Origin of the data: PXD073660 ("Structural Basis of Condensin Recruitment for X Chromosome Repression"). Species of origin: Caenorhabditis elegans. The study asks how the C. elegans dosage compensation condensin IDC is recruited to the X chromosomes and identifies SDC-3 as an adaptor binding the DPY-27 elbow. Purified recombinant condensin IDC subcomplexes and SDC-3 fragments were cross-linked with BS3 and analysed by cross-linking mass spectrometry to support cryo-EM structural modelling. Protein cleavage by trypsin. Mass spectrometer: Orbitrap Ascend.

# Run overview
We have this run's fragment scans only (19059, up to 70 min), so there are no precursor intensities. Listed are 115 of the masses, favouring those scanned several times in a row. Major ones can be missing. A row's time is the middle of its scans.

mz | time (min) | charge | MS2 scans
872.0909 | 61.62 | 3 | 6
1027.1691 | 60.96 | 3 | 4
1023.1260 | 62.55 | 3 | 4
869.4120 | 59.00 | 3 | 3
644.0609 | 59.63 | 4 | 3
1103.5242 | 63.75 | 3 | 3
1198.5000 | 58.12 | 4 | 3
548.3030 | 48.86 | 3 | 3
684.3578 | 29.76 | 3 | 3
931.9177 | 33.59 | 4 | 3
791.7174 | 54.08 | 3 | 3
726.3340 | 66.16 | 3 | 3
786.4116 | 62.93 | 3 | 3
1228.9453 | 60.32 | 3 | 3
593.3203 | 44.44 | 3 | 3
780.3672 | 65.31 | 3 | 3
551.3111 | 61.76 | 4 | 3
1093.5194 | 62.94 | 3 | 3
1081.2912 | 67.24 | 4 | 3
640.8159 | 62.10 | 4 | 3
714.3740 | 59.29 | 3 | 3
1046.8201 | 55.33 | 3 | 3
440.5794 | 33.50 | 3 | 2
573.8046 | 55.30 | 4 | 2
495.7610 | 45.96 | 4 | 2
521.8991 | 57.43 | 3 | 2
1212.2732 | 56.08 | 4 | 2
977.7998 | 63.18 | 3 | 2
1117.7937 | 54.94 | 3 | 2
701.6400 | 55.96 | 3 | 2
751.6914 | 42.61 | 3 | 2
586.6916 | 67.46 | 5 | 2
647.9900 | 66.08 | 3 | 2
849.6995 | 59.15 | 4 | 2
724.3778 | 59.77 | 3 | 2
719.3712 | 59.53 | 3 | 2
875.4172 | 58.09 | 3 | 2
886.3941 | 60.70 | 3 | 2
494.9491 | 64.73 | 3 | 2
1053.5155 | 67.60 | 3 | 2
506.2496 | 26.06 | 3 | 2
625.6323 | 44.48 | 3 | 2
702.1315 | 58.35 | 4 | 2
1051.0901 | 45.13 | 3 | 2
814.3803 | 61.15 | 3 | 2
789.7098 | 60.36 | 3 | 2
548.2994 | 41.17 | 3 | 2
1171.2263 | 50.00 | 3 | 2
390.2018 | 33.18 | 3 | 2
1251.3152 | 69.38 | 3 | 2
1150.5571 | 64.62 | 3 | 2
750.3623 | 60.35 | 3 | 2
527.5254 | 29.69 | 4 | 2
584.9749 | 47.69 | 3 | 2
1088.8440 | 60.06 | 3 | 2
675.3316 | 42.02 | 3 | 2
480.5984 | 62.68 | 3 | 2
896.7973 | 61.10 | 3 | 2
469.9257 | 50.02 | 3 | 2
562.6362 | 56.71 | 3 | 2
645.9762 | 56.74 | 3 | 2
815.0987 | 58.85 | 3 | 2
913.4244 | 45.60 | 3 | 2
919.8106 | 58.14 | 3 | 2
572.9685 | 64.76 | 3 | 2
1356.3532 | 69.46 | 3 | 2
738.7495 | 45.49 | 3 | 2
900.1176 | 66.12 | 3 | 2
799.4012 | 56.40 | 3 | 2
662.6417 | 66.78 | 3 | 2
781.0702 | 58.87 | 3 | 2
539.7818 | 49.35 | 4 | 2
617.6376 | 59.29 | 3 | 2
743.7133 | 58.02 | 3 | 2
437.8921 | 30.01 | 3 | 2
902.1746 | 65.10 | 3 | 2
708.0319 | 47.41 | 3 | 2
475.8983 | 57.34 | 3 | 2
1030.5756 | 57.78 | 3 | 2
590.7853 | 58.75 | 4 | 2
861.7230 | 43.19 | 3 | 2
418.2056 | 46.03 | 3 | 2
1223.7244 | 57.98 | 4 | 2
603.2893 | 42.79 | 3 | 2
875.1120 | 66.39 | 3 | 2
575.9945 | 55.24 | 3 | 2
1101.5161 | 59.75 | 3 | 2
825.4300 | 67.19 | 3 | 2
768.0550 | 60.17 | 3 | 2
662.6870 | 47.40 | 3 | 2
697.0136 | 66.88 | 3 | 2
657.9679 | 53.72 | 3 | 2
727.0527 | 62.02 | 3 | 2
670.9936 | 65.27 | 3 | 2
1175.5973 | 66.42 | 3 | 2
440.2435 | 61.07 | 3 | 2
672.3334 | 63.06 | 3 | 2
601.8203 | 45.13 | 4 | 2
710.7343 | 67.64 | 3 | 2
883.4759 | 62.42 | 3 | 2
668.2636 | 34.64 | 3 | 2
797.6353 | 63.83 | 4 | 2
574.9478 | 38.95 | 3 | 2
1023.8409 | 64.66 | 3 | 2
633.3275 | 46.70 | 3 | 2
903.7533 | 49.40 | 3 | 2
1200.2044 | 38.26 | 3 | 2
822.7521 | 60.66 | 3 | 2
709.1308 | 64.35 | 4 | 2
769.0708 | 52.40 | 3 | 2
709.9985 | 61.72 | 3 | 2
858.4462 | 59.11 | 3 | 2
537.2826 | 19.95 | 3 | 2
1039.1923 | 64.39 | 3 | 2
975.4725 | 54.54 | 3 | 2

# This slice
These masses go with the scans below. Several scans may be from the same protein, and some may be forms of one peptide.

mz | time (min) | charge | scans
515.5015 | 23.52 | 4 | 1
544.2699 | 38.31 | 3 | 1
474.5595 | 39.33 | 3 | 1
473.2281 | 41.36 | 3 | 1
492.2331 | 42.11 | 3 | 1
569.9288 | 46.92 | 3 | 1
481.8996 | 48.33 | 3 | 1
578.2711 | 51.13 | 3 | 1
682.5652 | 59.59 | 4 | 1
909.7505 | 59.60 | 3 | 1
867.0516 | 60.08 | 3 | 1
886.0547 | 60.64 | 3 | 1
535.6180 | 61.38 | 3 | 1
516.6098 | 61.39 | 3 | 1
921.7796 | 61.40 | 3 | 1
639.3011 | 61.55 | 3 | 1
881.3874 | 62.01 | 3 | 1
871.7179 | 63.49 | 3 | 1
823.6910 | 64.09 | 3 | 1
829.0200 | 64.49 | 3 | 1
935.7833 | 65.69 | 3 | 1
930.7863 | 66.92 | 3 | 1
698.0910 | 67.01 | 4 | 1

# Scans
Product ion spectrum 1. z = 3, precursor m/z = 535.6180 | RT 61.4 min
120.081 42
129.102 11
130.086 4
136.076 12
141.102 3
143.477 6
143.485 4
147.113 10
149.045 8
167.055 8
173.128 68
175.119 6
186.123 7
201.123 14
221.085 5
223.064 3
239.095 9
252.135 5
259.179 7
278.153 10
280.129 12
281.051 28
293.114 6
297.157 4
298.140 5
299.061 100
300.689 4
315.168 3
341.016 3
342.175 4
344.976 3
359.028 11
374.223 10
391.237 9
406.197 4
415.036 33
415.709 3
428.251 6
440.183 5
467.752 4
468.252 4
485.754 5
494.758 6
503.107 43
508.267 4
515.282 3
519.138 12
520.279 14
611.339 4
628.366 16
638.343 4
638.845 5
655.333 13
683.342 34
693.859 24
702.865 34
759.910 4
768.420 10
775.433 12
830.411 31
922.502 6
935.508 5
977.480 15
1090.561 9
Peak annotations: y1 +K 147.113, y2 +M 278.153, y3 +I 391.237, y4 +E 520.279, y5 +Y 683.342, y5^2 342.175, y6 +F 830.411, y6^2 415.709, y7 +F 977.480, y8 +L 1090.561, y9^2 +K(cam) 638.343, y10^2 +E 702.865, b2 +SI 201.123, b4 +EK(cam) 515.282, b5 +L 628.366, b6 +F 775.433, b7 +F 922.502, y1-H2O 129.102, y1-NH3 130.086, y10-H2O^2 693.859, b5-NH3 611.339, a2 173.128, internal-YE 293.114, internal-EK(cam)-H2O 297.157, internal-EK(cam) 315.168, internal-YEI 406.197, internal-IEK(cam) 428.251, internal-FYE 440.183, imm. F 120.081, imm. Y 136.076, y9^2 isotope 638.845
Putative peptide: SIEK(cam)LFFYEIMK - strong
From: Condensin complex subunit 1 (dpy-28, Q9U2M1)

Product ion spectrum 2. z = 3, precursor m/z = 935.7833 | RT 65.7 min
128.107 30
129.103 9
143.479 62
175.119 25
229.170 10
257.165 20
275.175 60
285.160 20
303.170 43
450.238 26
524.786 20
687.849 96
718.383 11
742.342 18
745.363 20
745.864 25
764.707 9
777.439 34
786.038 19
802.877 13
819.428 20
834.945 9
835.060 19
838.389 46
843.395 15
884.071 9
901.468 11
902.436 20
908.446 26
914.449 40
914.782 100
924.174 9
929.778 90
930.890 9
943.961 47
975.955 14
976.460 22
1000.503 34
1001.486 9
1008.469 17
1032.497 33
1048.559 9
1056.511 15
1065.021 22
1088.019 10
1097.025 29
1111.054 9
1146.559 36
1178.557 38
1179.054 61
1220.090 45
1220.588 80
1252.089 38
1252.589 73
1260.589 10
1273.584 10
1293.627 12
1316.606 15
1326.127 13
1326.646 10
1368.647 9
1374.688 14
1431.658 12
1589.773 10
Peak annotations: y1 +R 175.119, y6 777.439, y8 +RD 1048.559, y8^2 524.786, y11 +NPD 1374.688, y11^2 687.849, y12^2 +D 745.363, y13^2 +D 802.877, y14^2 +A 838.389, y15^2 +K 902.436, y16^2 +M(ox) 975.955, y17^2 +I 1032.497, y18^2 +E 1097.025, y19^2 +Y 1178.557, y19^3 786.038, y20^2 +F 1252.089, y20^3 835.060, b2 +(ac)-LF 303.170, b3 +F 450.238, b5 +YE 742.342, b10 1316.606, b11 +D 1431.658, y9-NH3 1146.559, y16-CH4SO^2 943.961, y17-CH4SO^2 1000.503, y18-CH4SO^2 1065.021, y18-H2O^2 1088.019, y20-CH4SO^2 1220.090, b2-H2O 285.160, a1 128.107, a2 275.175, precursor-CH4SO^3 914.449, precursor-H2O^3 929.778, y12^2 isotope 745.864, precursor-CH4SO^3 isotope 914.782, y16^2 isotope 976.460, y19^2 isotope 1179.054, y20-CH4SO^2 isotope 1220.588, y20^2 isotope 1252.589
Putative peptide: (ac)-LFFYEIM(ox)KADDNPDRDWFGVIR - moderate
From: Condensin complex subunit 1 (dpy-28, Q9U2M1), if the peptide is right

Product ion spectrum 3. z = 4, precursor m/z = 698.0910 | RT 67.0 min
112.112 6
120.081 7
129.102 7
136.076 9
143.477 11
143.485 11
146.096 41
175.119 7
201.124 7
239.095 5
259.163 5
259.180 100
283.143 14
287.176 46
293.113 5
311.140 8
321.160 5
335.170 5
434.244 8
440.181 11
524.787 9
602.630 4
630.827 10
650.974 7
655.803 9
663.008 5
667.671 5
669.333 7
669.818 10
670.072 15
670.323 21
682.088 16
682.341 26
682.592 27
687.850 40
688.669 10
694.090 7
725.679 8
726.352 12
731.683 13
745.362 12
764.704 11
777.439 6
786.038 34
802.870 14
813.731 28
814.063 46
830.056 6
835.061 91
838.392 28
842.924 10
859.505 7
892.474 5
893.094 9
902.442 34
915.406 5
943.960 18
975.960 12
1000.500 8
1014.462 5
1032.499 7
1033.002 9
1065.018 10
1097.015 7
Peak annotations: y1 +R 175.119, y6 777.439, y7 +D 892.474, y8^2 +R 524.787, y10^2 +PD 630.827, y11^2 +N 687.850, y12^2 +D 745.362, y13^2 +D 802.870, y14^2 +A 838.392, y15^2 +K 902.442, y16^2 +M(ox) 975.960, y16^3 650.974, y17^2 +I 1032.499, y17^3 688.669, y18^2 +E 1097.015, y18^3 731.683, y19^3 +Y 786.038, y20^3 +F 835.061, b2 +(+26)-LF 287.176, b3 +F 434.244, b5 +YE 726.352, y16-CH4SO^2 943.960, y17-CH4SO^2 1000.500, y18-CH4SO^2 1065.018, a1 112.112, a2 259.180, precursor-CH4SO^4 682.088, internal-FY-CO 283.143, internal-YE 293.113, internal-FY 311.140, internal-FYE 440.181, imm. F 120.081, imm. Y 136.076, precursor-CH4SO^4 isotope 682.341, precursor-CH4SO^4 2nd isotope 682.592, y17^2 isotope 1033.002
Putative peptide: (+26)-LFFYEIM(ox)KADDNPDRDWFGVIR - moderate
From: Condensin complex subunit 1 (dpy-28, Q9U2M1), if the peptide is right

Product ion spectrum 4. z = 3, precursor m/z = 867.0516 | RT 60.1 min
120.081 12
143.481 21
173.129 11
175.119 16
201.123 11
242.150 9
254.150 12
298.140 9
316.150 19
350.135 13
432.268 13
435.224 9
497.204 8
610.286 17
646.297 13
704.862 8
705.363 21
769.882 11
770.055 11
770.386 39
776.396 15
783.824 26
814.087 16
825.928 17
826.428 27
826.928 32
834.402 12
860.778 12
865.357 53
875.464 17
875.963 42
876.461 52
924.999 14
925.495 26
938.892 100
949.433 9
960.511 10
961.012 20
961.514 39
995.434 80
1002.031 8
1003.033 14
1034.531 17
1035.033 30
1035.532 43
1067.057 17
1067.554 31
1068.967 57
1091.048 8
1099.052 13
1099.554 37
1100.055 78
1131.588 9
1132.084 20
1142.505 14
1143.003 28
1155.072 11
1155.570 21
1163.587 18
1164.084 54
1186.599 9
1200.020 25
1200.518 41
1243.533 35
Peak annotations: y7 834.402, y8 +D 949.433, y11^2 +QVD 646.297, y13^2 +C(cam)D 783.824, y14^2 +Y 865.357, y15^2 +F 938.892, y16^2 +L 995.434, y17^2 +F 1068.967, y18^2 +F 1142.505, y19^2 +D 1200.020, y20^2 +S 1243.533, b2 +IS 201.123, b3 +D 316.150, b5 +FF 610.286, b3-H2O 298.140, b6-H2O 705.363, a2 173.129, internal-SDF 350.135, internal-SDFF 497.204, imm. F 120.081, y18^2 isotope 1143.003, y19^2 isotope 1200.518
Putative peptide: ISDFFLFYC(cam)DQVDDATDDT(fo)RK - moderate; or ISDFFLFYC(cam)DQVDDAT(fo)DDTRK - very weak
From: Condensin complex subunit 1 (dpy-28, Q9U2M1)

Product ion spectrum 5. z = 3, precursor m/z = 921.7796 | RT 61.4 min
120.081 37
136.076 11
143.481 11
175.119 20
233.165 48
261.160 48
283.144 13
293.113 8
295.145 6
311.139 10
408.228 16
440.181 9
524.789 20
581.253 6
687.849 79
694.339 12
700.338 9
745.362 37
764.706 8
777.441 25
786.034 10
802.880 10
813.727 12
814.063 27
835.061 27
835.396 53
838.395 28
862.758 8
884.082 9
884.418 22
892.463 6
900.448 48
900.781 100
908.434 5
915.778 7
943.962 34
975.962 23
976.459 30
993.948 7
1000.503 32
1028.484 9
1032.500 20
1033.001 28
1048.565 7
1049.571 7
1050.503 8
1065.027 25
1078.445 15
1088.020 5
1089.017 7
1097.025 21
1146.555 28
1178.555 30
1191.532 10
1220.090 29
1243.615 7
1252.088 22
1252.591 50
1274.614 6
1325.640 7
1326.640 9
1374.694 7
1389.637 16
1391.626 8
Peak annotations: y1 +R 175.119, y6 777.441, y7 +D 892.463, y8 +R 1048.565, y8^2 524.789, y11 +NPD 1374.694, y11^2 687.849, y12^2 +D 745.362, y13^2 +D 802.880, y14^2 +A 838.395, y16^2 +M(ox)K 975.962, y17^2 +I 1032.500, y18^2 +E 1097.025, y19^2 +Y 1178.555, y19^3 786.034, y20^2 +F 1252.088, y20^3 835.061, y21^3 +F 884.082, b2 +LF 261.160, b3 +F 408.228, b5 +YE 700.338, b10 1274.614, b11 +D 1389.637, b16^2 993.948, y10-NH3 1243.615, y16-CH4SO^2 943.962, y17-CH4SO^2 1000.503, y18-CH4SO^2 1065.027, y18-H2O^2 1088.020, y19-CH4SO^2 1146.555, y20-CH4SO^2 1220.090, b11-CH4SO 1325.640, a2 233.165, precursor-CH4SO^3 900.448, precursor-H2O^3 915.778, internal-FY-CO 283.144, internal-YE 293.113, internal-FF 295.145, internal-FY 311.139, internal-FYE 440.181, imm. F 120.081, imm. Y 136.076, y20^3 isotope 835.396, y21^3 isotope 884.418, precursor-CH4SO^3 isotope 900.781, y16^2 isotope 976.459, y17^2 isotope 1033.001, y8 isotope 1049.571, y20^2 isotope 1252.591, b11-CH4SO isotope 1326.640
Putative peptide: LFFYEIM(ox)KADDNPDRDWFGVIR - very strong
From: Condensin complex subunit 1 (dpy-28, Q9U2M1)

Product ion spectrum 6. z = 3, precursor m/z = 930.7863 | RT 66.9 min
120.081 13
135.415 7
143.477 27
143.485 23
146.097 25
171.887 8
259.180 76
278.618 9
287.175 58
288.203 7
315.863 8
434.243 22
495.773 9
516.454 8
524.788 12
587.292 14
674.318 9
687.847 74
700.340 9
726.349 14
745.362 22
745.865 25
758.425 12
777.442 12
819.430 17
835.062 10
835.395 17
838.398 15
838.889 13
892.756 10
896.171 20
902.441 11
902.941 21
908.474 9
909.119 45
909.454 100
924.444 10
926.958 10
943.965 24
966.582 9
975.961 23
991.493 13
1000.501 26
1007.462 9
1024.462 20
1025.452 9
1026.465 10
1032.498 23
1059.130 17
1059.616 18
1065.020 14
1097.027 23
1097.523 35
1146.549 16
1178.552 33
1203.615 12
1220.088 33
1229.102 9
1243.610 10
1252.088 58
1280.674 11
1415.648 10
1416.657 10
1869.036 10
Peak annotations: no ion series assigned
Putative peptide: no reliable match

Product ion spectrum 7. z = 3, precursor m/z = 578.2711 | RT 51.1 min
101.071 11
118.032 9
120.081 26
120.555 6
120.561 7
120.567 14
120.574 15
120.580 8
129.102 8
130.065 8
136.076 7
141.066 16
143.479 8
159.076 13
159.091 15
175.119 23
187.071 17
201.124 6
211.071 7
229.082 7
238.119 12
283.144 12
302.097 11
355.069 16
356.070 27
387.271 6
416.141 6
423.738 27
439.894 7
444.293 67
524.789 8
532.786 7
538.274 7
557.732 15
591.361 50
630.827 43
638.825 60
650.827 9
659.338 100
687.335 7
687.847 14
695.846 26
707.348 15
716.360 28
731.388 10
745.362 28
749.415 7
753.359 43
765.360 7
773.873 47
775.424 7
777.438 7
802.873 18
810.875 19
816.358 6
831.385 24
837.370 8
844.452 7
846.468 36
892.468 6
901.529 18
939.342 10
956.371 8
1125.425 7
Against scan 5, the neutral mass is about 1030.53 Da lighter. Recurring here: scan 5's y1, y6, y7 and y8^2.
Peak annotations: y1 +R 175.119, y3 +VI 387.271, y4 +G 444.293, y5 +F 591.361, y6 +W 777.438, y7 +D 892.468, y8^2 +R 524.789, y10^2 +PD(cam) 659.338, y11^2 +N 716.360, y12^2 +D 773.873, y13^2 +D 831.385, b2 +AD 187.071, b3 +D 302.097, b4 +N 416.141, b8 956.371, y10-NH3^2 650.827, y11-H2O^2 707.348, y12-NH3^2 765.360, b8-NH3 939.342, b9-NH3 1125.425, a2 159.076, imm. F 120.081, imm. W 159.091
Putative peptide: ADDNPD(cam)RDWFGVIR - moderate
From: Condensin complex subunit 1 (dpy-28, Q9U2M1), if the peptide is right

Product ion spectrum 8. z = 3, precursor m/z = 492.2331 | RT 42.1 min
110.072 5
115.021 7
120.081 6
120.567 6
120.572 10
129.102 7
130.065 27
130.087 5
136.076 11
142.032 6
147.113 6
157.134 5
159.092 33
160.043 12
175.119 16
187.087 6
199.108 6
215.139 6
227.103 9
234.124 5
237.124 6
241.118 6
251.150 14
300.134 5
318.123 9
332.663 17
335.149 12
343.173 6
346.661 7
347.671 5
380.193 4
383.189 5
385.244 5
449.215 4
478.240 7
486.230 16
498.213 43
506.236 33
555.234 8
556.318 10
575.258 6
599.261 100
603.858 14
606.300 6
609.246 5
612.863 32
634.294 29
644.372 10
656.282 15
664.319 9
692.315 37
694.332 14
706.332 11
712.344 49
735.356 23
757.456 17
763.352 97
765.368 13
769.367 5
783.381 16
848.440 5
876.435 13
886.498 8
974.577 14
Peak annotations: y1 +R 175.119, y2 +C(cam) 335.149, y3 +Y 498.213, y4 +T 599.261, y4^2 300.134, y5 +L 712.344, y6 +A 783.381, b2 +(cam)-RE 343.173, b3 +Y 506.236, b4 +W 692.315, b4^2 346.661, b5 +A 763.352, b6 +L 876.435, y2-NH3 318.123, y5-H2O 694.332, y5-H2O^2 347.671, y6-H2O 765.368, y6-H2O^2 383.189, a3 478.240, a4 664.319, a5 735.356, a6 848.440, precursor-H2O^3 486.230, internal-LT 215.139, imm. Y 136.076, imm. W 159.092
Putative peptide: (cam)-REYWALTYC(cam)R - weak; or RE(cam)YWALTYC(cam)R - very weak
From: Condensin complex subunit 1 (dpy-28, Q9U2M1), if the peptide is right

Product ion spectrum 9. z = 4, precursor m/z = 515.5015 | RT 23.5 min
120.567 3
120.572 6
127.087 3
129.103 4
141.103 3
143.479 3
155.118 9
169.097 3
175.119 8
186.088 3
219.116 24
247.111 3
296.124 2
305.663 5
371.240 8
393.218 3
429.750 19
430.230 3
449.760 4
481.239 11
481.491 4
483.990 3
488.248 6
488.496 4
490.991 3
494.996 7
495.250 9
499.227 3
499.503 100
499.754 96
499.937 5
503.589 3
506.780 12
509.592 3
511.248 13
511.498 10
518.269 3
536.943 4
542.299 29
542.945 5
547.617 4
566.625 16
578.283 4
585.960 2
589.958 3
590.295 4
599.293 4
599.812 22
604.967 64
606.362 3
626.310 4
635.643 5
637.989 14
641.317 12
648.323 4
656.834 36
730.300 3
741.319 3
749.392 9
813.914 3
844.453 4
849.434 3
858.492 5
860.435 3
Peak annotations: y1 +R 175.119, y3 +PV 371.240, y6^2 +REE 393.218, y7^2 +I 449.760, y8^2 +N 506.780, y9^2 +A 542.299, y10^2 +D 599.812, y11^2 +N 656.834, y12^2 +K(cam) 749.392, y13^2 +E 813.914, y13^3 542.945, y14^2 +A 849.434, y14^3 566.625, y15^3 +D 604.967, y16^3 +V 637.989, b2 +M(ox)V 247.111, y11-NH3^2 648.323, a2 219.116, precursor-CH4SO^4 499.503, precursor-NH3^4 511.248, internal-AN 186.088, precursor-CH4SO^4 isotope 499.754, precursor-NH3^4 isotope 511.498
Putative peptide: M(ox)VDAEK(cam)NDANIREEPVR - moderate
From: Condensin complex subunit 1 (dpy-28, Q9U2M1), if the peptide is right

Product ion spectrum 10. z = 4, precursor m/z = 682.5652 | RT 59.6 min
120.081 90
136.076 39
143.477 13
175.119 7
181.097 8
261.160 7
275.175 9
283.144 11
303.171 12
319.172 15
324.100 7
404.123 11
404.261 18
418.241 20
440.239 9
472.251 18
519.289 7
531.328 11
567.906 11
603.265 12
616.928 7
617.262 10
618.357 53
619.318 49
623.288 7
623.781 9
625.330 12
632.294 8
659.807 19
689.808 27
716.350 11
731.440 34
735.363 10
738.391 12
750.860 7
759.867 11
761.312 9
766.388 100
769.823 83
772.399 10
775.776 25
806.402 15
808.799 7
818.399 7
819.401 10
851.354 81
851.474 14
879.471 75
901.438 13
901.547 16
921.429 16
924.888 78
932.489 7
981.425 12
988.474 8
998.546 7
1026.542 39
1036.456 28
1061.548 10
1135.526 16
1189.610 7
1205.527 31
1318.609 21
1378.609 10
Peak annotations: y3 +TRK 404.261, y4 +D 519.289, y6 +TD 735.363, y7 +A 806.402, y8 +D 921.429, y9 +D 1036.456, y10 +V 1135.526, y11^2 +Q 632.294, y12 +D 1378.609, y12^2 689.808, y13^2 +C(cam) 769.823, y14^2 +Y 851.354, y14^3 567.906, y15^2 +F 924.888, y15^3 616.928, y16^2 +L 981.425, b4 472.251, b5 +F 619.318, b6 +F 766.388, b7 +L 879.471, b7^2 440.239, b8 +F 1026.542, b9 +Y 1189.610, y11-H2O^2 623.288, y11-NH3^2 623.781, y13-NH3^2 761.312, a6 738.391, a7 851.474, a8 998.546, internal-FL 261.160, internal-YC(cam) 324.100, internal-C(cam)DQ 404.123, imm. F 120.081, imm. Y 136.076, y15^3 isotope 617.262
Putative peptide: RISDFFLFYC(cam)DQVDDATDDTRK - very strong
From: Condensin complex subunit 1 (dpy-28, Q9U2M1)

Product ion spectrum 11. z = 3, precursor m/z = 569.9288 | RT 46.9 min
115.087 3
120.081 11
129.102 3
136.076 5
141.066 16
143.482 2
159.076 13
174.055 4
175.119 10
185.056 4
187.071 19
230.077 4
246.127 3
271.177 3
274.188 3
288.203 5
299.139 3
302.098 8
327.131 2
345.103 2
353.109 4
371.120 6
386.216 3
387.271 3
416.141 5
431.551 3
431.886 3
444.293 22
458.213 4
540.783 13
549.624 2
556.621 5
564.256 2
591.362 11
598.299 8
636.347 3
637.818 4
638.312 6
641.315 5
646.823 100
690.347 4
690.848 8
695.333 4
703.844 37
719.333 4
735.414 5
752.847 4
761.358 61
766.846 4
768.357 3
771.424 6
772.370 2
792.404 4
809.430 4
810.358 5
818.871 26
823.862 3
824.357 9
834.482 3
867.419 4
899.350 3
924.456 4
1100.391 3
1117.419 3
Peak annotations: y1 +R 175.119, y2 +I 288.203, y3 +V 387.271, y4 +G 444.293, y5 +F 591.362, y6 +W(diox) 809.430, y7 +D 924.456, y8^2 +R 540.783, y9^2 +D 598.299, y10^2 +P 646.823, y11^2 +N 703.844, y12^2 +D 761.358, y13^2 +D 818.871, b2 +AD 187.071, b3 +D 302.098, b4 +N 416.141, b8 899.350, b9 +W(diox) 1117.419, y2-NH3 271.177, y6-NH3 792.404, y10-H2O^2 637.818, y10-NH3^2 638.312, y11-NH3^2 695.333, y12-NH3^2 752.847, y13-NH3^2 810.358, b9-NH3 1100.391, a2 159.076, precursor-NH3^3 564.256, internal-DN 230.077, internal-DNP 327.131, internal-DDN 345.103, imm. F 120.081
Putative peptide: ADDNPDRDW(diox)FGVIR - strong
From: Condensin complex subunit 1 (dpy-28, Q9U2M1)

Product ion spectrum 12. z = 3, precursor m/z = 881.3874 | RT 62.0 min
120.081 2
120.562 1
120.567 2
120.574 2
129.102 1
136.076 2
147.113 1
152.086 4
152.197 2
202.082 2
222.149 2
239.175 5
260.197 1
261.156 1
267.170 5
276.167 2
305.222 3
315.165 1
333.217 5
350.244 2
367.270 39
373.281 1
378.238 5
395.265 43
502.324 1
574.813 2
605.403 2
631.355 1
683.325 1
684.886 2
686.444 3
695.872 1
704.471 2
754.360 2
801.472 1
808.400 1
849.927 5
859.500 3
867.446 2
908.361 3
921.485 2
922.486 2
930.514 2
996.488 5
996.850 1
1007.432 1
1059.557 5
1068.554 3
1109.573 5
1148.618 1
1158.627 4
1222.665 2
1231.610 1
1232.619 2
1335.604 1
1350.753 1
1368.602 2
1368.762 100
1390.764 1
Peak annotations: y2 +TR 276.167, y8 908.361, y9 +V 1007.432, b7 922.486, b9 +FY 1232.619, imm. F 120.081, imm. Y 136.076
Putative peptide: (carb)-RISDFFLFYC(cam)DQVDDATDDTR - very weak
From: Condensin complex subunit 1 (dpy-28, Q9U2M1), if the peptide is right

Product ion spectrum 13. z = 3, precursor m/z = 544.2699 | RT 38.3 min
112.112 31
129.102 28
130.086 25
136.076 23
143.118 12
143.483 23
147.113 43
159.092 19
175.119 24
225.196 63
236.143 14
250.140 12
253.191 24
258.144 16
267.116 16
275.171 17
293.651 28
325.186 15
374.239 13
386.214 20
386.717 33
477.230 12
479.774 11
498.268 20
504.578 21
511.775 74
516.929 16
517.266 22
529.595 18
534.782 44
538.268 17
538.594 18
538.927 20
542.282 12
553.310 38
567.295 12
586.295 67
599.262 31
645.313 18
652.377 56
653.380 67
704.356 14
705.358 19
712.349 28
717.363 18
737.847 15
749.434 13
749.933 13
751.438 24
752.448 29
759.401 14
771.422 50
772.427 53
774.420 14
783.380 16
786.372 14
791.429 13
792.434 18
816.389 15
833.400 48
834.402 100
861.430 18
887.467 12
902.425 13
Peak annotations: y1 +R 175.119, y4 +TYC(cam) 599.262, y5 +L 712.349, y6 +A 783.380, y10^2 737.847, b3^2 +RRE(cam) 250.140, b8^2 567.295, b4-NH3 645.313, b6-NH3 902.425, precursor-H2O^3 538.268, precursor-NH3^3 538.594, imm. Y 136.076, imm. W 159.092, precursor-NH3^3 isotope 538.927
Putative peptide: RRE(cam)YWALTYC(cam)R - very weak
From: Condensin complex subunit 1 (dpy-28, Q9U2M1), if the peptide is right

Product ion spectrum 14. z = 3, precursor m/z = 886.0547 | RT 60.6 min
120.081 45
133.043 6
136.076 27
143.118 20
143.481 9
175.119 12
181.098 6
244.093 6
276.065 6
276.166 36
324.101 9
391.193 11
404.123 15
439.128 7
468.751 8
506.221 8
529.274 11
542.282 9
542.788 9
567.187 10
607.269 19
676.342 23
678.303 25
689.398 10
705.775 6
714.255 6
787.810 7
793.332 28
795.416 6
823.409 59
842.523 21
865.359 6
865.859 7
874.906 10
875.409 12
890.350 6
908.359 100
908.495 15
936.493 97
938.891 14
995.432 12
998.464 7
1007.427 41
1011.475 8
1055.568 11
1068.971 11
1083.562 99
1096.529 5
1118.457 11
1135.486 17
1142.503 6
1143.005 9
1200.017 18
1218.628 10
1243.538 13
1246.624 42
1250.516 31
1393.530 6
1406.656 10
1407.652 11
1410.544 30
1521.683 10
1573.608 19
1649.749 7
Peak annotations: y1 +R 175.119, y2 +T 276.166, y3 +D 391.193, y4 +D 506.221, y5 +T 607.269, y6 +A 678.303, y7 +D 793.332, y8 +D 908.359, y9 +V 1007.427, y10 +Q 1135.486, y11 +D 1250.516, y12 +C(cam) 1410.544, y12^2 705.775, y13 +Y 1573.608, b4 529.274, b5 +F 676.342, b6 +F 823.409, b7 +L 936.493, b7^2 468.751, b8 +F 1083.562, b8^2 542.282, b9 +Y 1246.624, b10 +C(cam) 1406.656, b11 +D 1521.683, b12 +Q 1649.749, b13^2 +V 874.906, y8-H2O 890.350, y10-NH3 1118.457, y12-NH3 1393.530, a6 795.416, a7 908.495, a8 1055.568, a9 1218.628, internal-DQ 244.093, internal-C(cam)D 276.065, internal-YC(cam) 324.101, internal-C(cam)DQ 404.123, internal-YC(cam)D 439.128, internal-YC(cam)DQ 567.187, imm. F 120.081, imm. C(cam) 133.043, imm. Y 136.076, b8^2 isotope 542.788, b13^2 isotope 875.409, b10 isotope 1407.652
Putative peptide: RISD(cam)FFLFYC(cam)DQVDDATDDTR - weak; or (cam)-RISDFFLFYC(cam)DQVDDATDDTR - very weak
From: Condensin complex subunit 1 (dpy-28, Q9U2M1), if the peptide is right

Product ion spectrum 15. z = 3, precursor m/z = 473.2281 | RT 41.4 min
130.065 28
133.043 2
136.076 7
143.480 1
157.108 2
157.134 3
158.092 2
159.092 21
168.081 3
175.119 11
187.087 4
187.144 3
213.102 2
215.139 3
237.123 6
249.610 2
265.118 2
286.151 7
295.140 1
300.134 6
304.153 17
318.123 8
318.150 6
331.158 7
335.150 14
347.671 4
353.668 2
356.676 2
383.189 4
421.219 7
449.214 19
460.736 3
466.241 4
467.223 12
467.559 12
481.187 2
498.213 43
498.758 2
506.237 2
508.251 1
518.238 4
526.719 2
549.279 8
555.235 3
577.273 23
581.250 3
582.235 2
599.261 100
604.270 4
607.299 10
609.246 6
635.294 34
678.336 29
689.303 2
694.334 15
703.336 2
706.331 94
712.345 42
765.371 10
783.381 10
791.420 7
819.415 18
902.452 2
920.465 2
Peak annotations: y1 +R 175.119, y2 +C(cam) 335.150, y2^2 168.081, y3 +Y 498.213, y3^2 249.610, y4 +T 599.261, y4^2 300.134, y5 +L 712.345, y5^2 356.676, y6 +A 783.381, b2 +RE 286.151, b3 +Y 449.214, b4 +W 635.294, b4^2 318.150, b5 +A 706.331, b5^2 353.668, b6 +L 819.415, b7 +T 920.465, b7^2 460.736, y1-H2O 157.108, y1-NH3 158.092, y2-NH3 318.123, y3-NH3 481.187, y4-H2O 581.250, y4-NH3 582.235, y5-H2O 694.334, y5-H2O^2 347.671, y6-H2O 765.371, y6-H2O^2 383.189, b5-NH3 689.303, b7-H2O 902.452, a3 421.219, a4 607.299, a5 678.336, a6 791.420, precursor-H2O^3 467.223, internal-LT-CO 187.144, internal-LT 215.139, internal-TY-CO 237.123, internal-TY 265.118, imm. C(cam) 133.043, imm. Y 136.076, imm. W 159.092, precursor-H2O^3 isotope 467.559
Putative peptide: REYWALTYC(cam)R - very strong
From: Condensin complex subunit 1 (dpy-28, Q9U2M1)

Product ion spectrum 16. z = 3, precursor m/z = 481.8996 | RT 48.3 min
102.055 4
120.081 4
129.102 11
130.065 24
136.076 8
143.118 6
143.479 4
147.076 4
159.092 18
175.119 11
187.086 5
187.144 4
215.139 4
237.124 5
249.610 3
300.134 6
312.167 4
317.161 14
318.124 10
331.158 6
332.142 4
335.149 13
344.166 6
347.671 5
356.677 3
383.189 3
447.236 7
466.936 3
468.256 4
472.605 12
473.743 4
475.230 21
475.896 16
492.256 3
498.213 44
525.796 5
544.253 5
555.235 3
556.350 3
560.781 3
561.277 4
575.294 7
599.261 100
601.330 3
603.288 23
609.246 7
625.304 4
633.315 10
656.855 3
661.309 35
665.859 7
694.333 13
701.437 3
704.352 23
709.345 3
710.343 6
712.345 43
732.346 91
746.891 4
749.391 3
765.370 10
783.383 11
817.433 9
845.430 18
Against scan 15, the neutral mass is about 26.01 Da heavier. Shared peaks include that scan's y2, y3, y3^2, y4, y4^2, y5, y5^2 and y6. Moved by the same mass, divided by the ion's charge: that scan's b2 to 312.167, b3 to 475.230, b4 to 661.309, b4^2 to 331.158, b5 to 732.346.
Peak annotations: y1 +R 175.119, y2 +C(cam) 335.149, y3 +Y 498.213, y3^2 249.610, y4 +T 599.261, y4^2 300.134, y5 +L 712.345, y5^2 356.677, y6 +A 783.383, b2 +(+26)-RE 312.167, b3 +Y 475.230, b4 +W 661.309, b4^2 331.158, b5 +A 732.346, b6 +L 845.430, b7^2 +T 473.743, y2-NH3 318.124, y5-H2O 694.333, y5-H2O^2 347.671, y6-H2O 765.370, y6-H2O^2 383.189, a3 447.236, a4 633.315, a5 704.352, a6 817.433, precursor-H2O^3 475.896, internal-LT-CO 187.144, internal-LT 215.139, imm. E 102.055, imm. Y 136.076, imm. W 159.092
Putative peptide: (+26)-REYWALTYC(cam)R - moderate
From: Condensin complex subunit 1 (dpy-28, Q9U2M1), if the peptide is right

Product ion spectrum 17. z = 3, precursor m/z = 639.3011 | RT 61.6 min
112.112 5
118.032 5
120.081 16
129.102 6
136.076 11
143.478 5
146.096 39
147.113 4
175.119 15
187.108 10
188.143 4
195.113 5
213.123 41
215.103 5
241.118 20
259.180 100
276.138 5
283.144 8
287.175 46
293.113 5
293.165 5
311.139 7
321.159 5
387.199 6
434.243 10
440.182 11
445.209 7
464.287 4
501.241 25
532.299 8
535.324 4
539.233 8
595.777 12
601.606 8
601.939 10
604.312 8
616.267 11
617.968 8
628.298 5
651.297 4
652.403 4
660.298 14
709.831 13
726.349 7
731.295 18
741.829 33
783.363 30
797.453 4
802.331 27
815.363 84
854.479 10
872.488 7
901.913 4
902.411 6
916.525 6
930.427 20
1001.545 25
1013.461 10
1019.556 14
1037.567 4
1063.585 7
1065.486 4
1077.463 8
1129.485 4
Peak annotations: y1 +R 175.119, y3 +PD 387.199, y4 +N 501.241, y5 +D 616.267, y6 +D 731.295, y7 +A 802.331, y8 +K 930.427, y9 +M(ox) 1077.463, y9^2 539.233, y10^2 +I 595.777, y11^2 +E 660.298, y12^2 +Y 741.829, y13^2 +F 815.363, b2 +(+26)-LF 287.175, b3 +F 434.243, b5 +YE 726.349, y9-CH4SO 1013.461, y11-CH4SO^2 628.298, y11-H2O^2 651.297, y12-CH4SO^2 709.831, y13-CH4SO^2 783.363, a1 112.112, a2 259.180, precursor-CH4SO^3 617.968, internal-M(ox)K 276.138, internal-FY-CO 283.144, internal-YE 293.113, internal-FY 311.139, internal-FYE 440.182, imm. F 120.081, imm. Y 136.076
Putative peptide: (+26)-LFFYEIM(ox)KADDNPDR - moderate
From: Condensin complex subunit 1 (dpy-28, Q9U2M1), if the peptide is right

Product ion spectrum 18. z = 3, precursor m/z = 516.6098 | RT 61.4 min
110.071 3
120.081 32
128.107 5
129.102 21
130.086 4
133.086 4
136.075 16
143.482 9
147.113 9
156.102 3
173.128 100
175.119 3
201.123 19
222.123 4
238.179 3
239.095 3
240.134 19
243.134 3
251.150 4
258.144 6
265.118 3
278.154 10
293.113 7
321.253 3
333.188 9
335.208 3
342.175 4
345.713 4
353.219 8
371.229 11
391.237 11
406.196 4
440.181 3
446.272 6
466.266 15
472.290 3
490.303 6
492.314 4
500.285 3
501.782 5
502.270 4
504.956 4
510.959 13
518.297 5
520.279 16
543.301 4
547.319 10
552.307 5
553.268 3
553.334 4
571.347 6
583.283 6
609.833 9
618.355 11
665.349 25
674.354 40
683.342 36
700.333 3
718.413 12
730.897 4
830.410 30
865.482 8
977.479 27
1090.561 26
Compared with scan 1, the neutral mass is about 57.02 Da lighter. Shared peaks include scan 1's y2, y3, y4, y5, y5^2, y6, y7 and y8. Moved by the same mass, divided by the ion's charge: scan 1's b5 to 571.347, b6 to 718.413, b7 to 865.482, y9^2 to 609.833, y10^2 to 674.354.
Peak annotations: y1 +K 147.113, y2 +M 278.154, y3 +I 391.237, y4 +E 520.279, y5 +Y 683.342, y5^2 342.175, y6 +F 830.410, y7 +F 977.479, y8 +L 1090.561, y9^2 +K 609.833, y10^2 +E 674.354, y11^2 +I 730.897, b2 +SI 201.123, b5 +EKL 571.347, b6 +F 718.413, b7 +F 865.482, y1-H2O 129.102, y1-NH3 130.086, y4-H2O 502.270, y10-H2O^2 665.349, b5-H2O 553.334, a2 173.128, internal-EK-H2O 240.134, internal-IE 243.134, internal-EK 258.144, internal-YE-CO 265.118, internal-YE 293.113, internal-IEK-H2O 353.219, internal-IEK 371.229, internal-YEI 406.196, internal-FYE 440.181, internal-EKLF 518.297, internal-FYEI 553.268, imm. F 120.081, imm. Y 136.075
Putative peptide: SIEKLFFYEIMK - very strong
From: Condensin complex subunit 1 (dpy-28, Q9U2M1)

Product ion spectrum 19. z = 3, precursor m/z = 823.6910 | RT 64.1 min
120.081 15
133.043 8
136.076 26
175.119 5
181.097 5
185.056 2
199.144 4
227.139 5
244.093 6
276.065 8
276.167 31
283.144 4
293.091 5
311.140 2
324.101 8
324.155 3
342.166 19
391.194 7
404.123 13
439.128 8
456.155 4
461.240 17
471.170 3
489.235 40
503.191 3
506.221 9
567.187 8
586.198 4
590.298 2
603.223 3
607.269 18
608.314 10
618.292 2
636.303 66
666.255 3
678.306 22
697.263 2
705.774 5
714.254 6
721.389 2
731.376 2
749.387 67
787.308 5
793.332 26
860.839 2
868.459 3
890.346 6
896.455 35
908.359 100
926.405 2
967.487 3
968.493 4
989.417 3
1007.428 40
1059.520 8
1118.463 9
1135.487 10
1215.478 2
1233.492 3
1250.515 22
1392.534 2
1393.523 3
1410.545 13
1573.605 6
Peak annotations: y1 +R 175.119, y2 +T 276.167, y3 +D 391.194, y4 +D 506.221, y5 +T 607.269, y6 +A 678.306, y7 +D 793.332, y8 +D 908.359, y9 +V 1007.428, y10 +Q 1135.487, y11 +D 1250.515, y12 +C(cam) 1410.545, y12^2 705.774, y13 +Y 1573.605, y13^2 787.308, y14^2 +F 860.839, b2 +(+26)-IS 227.139, b3 +D 342.166, b4 +F 489.235, b5 +F 636.303, b6 +L 749.387, b7 +F 896.455, b8 +Y 1059.520, y8-H2O 890.346, y9-H2O 989.417, y10-NH3 1118.463, y11-NH3 1233.492, y12-H2O 1392.534, y12-NH3 1393.523, y12-NH3^2 697.263, b3-H2O 324.155, b5-H2O 618.292, b6-H2O 731.376, a2 199.144, a4 461.240, a6 721.389, a7 868.459, internal-DQ 244.093, internal-C(cam)D 276.065, internal-FY-CO 283.144, internal-FY 311.140, internal-YC(cam) 324.101, internal-C(cam)DQ 404.123, internal-YC(cam)D 439.128, internal-FYC(cam) 471.170, internal-C(cam)DQV 503.191, internal-YC(cam)DQ 567.187, internal-FYC(cam)D 586.198, imm. F 120.081, imm. C(cam) 133.043, imm. Y 136.076
Putative peptide: (+26)-ISDFFLFYC(cam)DQVDDATDDTR - strong
From: Condensin complex subunit 1 (dpy-28, Q9U2M1)

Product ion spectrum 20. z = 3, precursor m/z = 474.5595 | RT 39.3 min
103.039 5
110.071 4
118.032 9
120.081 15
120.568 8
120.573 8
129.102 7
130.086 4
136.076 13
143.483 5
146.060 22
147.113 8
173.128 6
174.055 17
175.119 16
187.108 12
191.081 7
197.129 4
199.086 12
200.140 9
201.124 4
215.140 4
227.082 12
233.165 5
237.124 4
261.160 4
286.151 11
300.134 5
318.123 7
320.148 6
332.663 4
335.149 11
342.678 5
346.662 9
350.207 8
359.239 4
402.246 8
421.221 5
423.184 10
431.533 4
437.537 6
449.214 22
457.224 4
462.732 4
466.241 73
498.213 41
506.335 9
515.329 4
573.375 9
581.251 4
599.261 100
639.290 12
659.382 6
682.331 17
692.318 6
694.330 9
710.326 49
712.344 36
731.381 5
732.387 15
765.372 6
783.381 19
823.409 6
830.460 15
Compared with scan 15, the neutral mass is about 3.99 Da heavier. Shared peaks include scan 15's b3, y1, y2, y3, y4, y4^2, y5 and y6. Shifted by that mass, divided by the ion's charge: that scan's b4 to 639.290, b4^2 to 320.148, b5 to 710.326, b6 to 823.409, b7^2 to 462.732.
Peak annotations: y1 +R 175.119, y2 +C(cam) 335.149, y3 +Y 498.213, y4 +T 599.261, y4^2 300.134, y5 +L 712.344, y6 +A 783.381, b2 +RE 286.151, b3 +Y 449.214, b4 +W(kyn) 639.290, b4^2 320.148, b5 +A 710.326, b6 +L 823.409, b7^2 +T 462.732, y2-NH3 318.123, y4-H2O 581.251, y5-H2O 694.330, y6-H2O 765.372, b5-H2O 692.318, b5-H2O^2 346.662, a3 421.221, a5 682.331, internal-LT-H2O 197.129, internal-LT 215.140, imm. Y 136.076
Putative peptide: REYW(kyn)ALTYC(cam)R - strong
From: Condensin complex subunit 1 (dpy-28, Q9U2M1)

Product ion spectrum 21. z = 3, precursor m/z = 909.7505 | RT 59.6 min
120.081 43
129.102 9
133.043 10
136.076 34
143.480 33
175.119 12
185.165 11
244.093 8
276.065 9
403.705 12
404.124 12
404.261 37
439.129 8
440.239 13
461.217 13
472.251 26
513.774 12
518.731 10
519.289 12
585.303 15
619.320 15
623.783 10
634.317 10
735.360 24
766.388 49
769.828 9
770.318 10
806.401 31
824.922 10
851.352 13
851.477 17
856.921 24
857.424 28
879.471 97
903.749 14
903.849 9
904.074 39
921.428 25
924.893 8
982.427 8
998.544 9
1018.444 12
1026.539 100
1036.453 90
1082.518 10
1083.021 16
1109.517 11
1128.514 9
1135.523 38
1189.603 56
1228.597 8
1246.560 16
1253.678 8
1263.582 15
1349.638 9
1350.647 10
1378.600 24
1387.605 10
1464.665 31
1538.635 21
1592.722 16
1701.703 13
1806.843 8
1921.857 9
The same neutral mass as scan 10, at another charge and at about the same time. The peaks in common include scan 10's y7, y8, y9, y10, y12, y13^2, y14^2 and y15^2.
Peak annotations: y3 +TRK 404.261, y4 +D 519.289, y5 +D 634.317, y6 +T 735.360, y7 +A 806.401, y7^2 403.705, y8 +D 921.428, y8^2 461.217, y9 +D 1036.453, y9^2 518.731, y10 +V 1135.523, y11 +Q 1263.582, y12 +D 1378.600, y13 +C(cam) 1538.635, y13^2 769.828, y14 +Y 1701.703, y14^2 851.352, y15^2 +F 924.893, b4 472.251, b5 +F 619.320, b6 +F 766.388, b7 +L 879.471, b7^2 440.239, b8 +F 1026.539, b8^2 513.774, b9 +Y 1189.603, b10 +C(cam) 1349.638, b11 +D 1464.665, b12 +Q 1592.722, b15 +VDD 1921.857, y1-H2O 129.102, y9-H2O 1018.444, y11-NH3 1246.560, y11-NH3^2 623.783, a7 851.477, a8 998.544, precursor-H2O^3 903.749, precursor-NH3^3 904.074, internal-DQ 244.093, internal-C(cam)D 276.065, internal-C(cam)DQ 404.124, internal-YC(cam)D 439.129, imm. F 120.081, imm. C(cam) 133.043, imm. Y 136.076, b10 isotope 1350.647
Putative peptide: RISDFFLFYC(cam)DQVDDATDDTRK - very strong
From: Condensin complex subunit 1 (dpy-28, Q9U2M1)

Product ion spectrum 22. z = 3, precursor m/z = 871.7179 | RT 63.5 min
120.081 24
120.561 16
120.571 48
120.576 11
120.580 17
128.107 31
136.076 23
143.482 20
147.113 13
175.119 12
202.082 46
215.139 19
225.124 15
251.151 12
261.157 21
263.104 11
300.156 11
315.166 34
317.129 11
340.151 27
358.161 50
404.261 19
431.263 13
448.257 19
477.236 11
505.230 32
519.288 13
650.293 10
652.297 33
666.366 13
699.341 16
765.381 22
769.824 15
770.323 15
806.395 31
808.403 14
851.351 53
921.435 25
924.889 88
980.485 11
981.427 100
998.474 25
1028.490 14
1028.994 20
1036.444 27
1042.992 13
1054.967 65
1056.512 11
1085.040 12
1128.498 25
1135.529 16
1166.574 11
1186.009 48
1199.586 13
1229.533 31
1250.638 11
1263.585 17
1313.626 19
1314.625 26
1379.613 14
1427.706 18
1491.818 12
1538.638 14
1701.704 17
Relative to scan 21, this peptide measures about 114.10 Da lighter. Recurring here: scan 21's y9, y10, y11, y13, y13^2, y14, y14^2 and y15^2. Shifted by that mass: that scan's b4 to 358.161 (b3 here), b5 to 505.230 (b4 here), b6 to 652.297 (b5 here), b7 to 765.381 (b6 here).
Peak annotations: y1 +K 147.113, y3 +TR 404.261, y4 +D 519.288, y7 +ATD 806.395, y8 +D 921.435, y9 +D 1036.444, y10 +V 1135.529, y11 +Q 1263.585, y13 +C(cam)D 1538.638, y13^2 769.824, y14 +Y 1701.704, y14^2 851.351, y15^2 +F 924.889, y16^2 +L 981.427, y17^2 +F 1054.967, y18^2 +F 1128.498, y19^2 +D 1186.009, y20^2 +S 1229.533, b3 +(ac)-ISD 358.161, b4 +F 505.230, b5 +F 652.297, b6 +L 765.381, b2-H2O 225.124, b3-H2O 340.151, a1 128.107, a2 215.139, a4 477.236, internal-FL 261.157, internal-DF 263.104, imm. F 120.081, imm. Y 136.076, y13^2 isotope 770.323
Putative peptide: (ac)-ISDFFLFYC(cam)DQVDDATDDTRK - strong
From: Condensin complex subunit 1 (dpy-28, Q9U2M1)

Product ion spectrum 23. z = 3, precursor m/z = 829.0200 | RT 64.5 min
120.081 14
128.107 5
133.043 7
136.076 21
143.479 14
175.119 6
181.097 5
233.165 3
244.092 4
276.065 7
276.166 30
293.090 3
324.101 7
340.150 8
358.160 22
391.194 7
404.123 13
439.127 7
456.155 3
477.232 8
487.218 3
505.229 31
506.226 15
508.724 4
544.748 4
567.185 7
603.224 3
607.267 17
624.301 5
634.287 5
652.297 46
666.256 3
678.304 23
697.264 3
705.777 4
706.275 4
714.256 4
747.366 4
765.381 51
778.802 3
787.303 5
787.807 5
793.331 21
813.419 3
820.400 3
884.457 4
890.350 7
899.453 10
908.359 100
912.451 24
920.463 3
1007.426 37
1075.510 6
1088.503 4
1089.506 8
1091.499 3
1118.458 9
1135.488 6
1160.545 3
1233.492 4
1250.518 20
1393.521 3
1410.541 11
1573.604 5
Compared with scan 22, the neutral mass is about 128.09 Da lighter. Recurring here: scan 22's b3, b4, b5 and b6. Moved by the same mass: that scan's y3 to 276.166 (y2 here), y4 to 391.194 (y3 here), y7 to 678.304 (y6 here), y8 to 793.331 (y7 here), y9 to 908.359 (y8 here).
Peak annotations: y1 +R 175.119, y2 +T 276.166, y3 +D 391.194, y4 +D 506.226, y5 +T 607.267, y6 +A 678.304, y7 +D 793.331, y8 +D 908.359, y9 +V 1007.426, y10 +Q 1135.488, y11 +D 1250.518, y12 +C(cam) 1410.541, y12^2 705.777, y13 +Y 1573.604, y13^2 787.303, b3 +(ac)-ISD 358.160, b4 +F 505.229, b5 +F 652.297, b6 +L 765.381, b7 +F 912.451, b8 +Y 1075.510, y8-H2O 890.350, y10-NH3 1118.458, y11-NH3 1233.492, y12-NH3 1393.521, y12-NH3^2 697.264, b3-H2O 340.150, b4-H2O 487.218, b5-H2O 634.287, b6-H2O 747.366, a1 128.107, a4 477.232, a5 624.301, a7 884.457, internal-DQ 244.092, internal-C(cam)D 276.065, internal-YC(cam) 324.101, internal-C(cam)DQ 404.123, internal-YC(cam)D 439.127, internal-YC(cam)DQ 567.185, imm. F 120.081, imm. C(cam) 133.043, imm. Y 136.076, y12^2 isotope 706.275, y13^2 isotope 787.807
Putative peptide: (ac)-ISDFFLFYC(cam)DQVDDATDDTR - strong
From: Condensin complex subunit 1 (dpy-28, Q9U2M1)

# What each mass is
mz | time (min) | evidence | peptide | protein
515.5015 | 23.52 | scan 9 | M(ox)VDAEK(cam)NDANIREEPVR (uncertain) | dpy-28, if the peptide is right
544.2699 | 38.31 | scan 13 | RRE(cam)YWALTYC(cam)R (only a guess) | dpy-28, if the peptide is right
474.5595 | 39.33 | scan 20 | REYW(kyn)ALTYC(cam)R | dpy-28
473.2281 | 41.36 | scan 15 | REYWALTYC(cam)R | dpy-28
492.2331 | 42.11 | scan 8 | (cam)-REYWALTYC(cam)R (only a guess) | dpy-28, if the peptide is right
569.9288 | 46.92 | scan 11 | ADDNPDRDW(diox)FGVIR | dpy-28
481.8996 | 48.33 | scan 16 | (+26)-REYWALTYC(cam)R (uncertain) | dpy-28, if the peptide is right
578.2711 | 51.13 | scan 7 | ADDNPD(cam)RDWFGVIR (uncertain) | dpy-28, if the peptide is right
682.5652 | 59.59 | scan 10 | RISDFFLFYC(cam)DQVDDATDDTRK | dpy-28
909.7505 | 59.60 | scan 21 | RISDFFLFYC(cam)DQVDDATDDTRK | dpy-28
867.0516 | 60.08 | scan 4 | ISDFFLFYC(cam)DQVDDATDDT(fo)RK (site uncertain) | dpy-28
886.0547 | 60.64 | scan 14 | RISD(cam)FFLFYC(cam)DQVDDATDDTR (uncertain) | dpy-28, if the peptide is right
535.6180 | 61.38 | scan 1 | SIEK(cam)LFFYEIMK | dpy-28
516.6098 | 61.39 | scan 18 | SIEKLFFYEIMK | dpy-28
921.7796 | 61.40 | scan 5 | LFFYEIM(ox)KADDNPDRDWFGVIR | dpy-28
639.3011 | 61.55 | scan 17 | (+26)-LFFYEIM(ox)KADDNPDR (uncertain) | dpy-28, if the peptide is right
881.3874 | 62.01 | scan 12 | (carb)-RISDFFLFYC(cam)DQVDDATDDTR (only a guess) | dpy-28, if the peptide is right
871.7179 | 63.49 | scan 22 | (ac)-ISDFFLFYC(cam)DQVDDATDDTRK | dpy-28
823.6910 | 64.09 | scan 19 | (+26)-ISDFFLFYC(cam)DQVDDATDDTR | dpy-28
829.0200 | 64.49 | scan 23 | (ac)-ISDFFLFYC(cam)DQVDDATDDTR | dpy-28
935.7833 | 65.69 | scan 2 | (ac)-LFFYEIM(ox)KADDNPDRDWFGVIR (uncertain) | dpy-28, if the peptide is right
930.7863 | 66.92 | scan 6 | unlabelled | -
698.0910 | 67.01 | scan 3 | (+26)-LFFYEIM(ox)KADDNPDRDWFGVIR (uncertain) | dpy-28, if the peptide is right

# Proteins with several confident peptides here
- Scans 1, 4, 5, 10, 11, 15, 18, 19, 20, 21, 22 and 23: 7 peptides of Condensin complex subunit 1 (dpy-28, Q9U2M1). These scans cover residues 928-953, 983-1004 and 1011-1020 of its 1499 residues. Scans 2, 3, 7, 8, 9, 12, 13, 14, 16 and 17 may belong here too.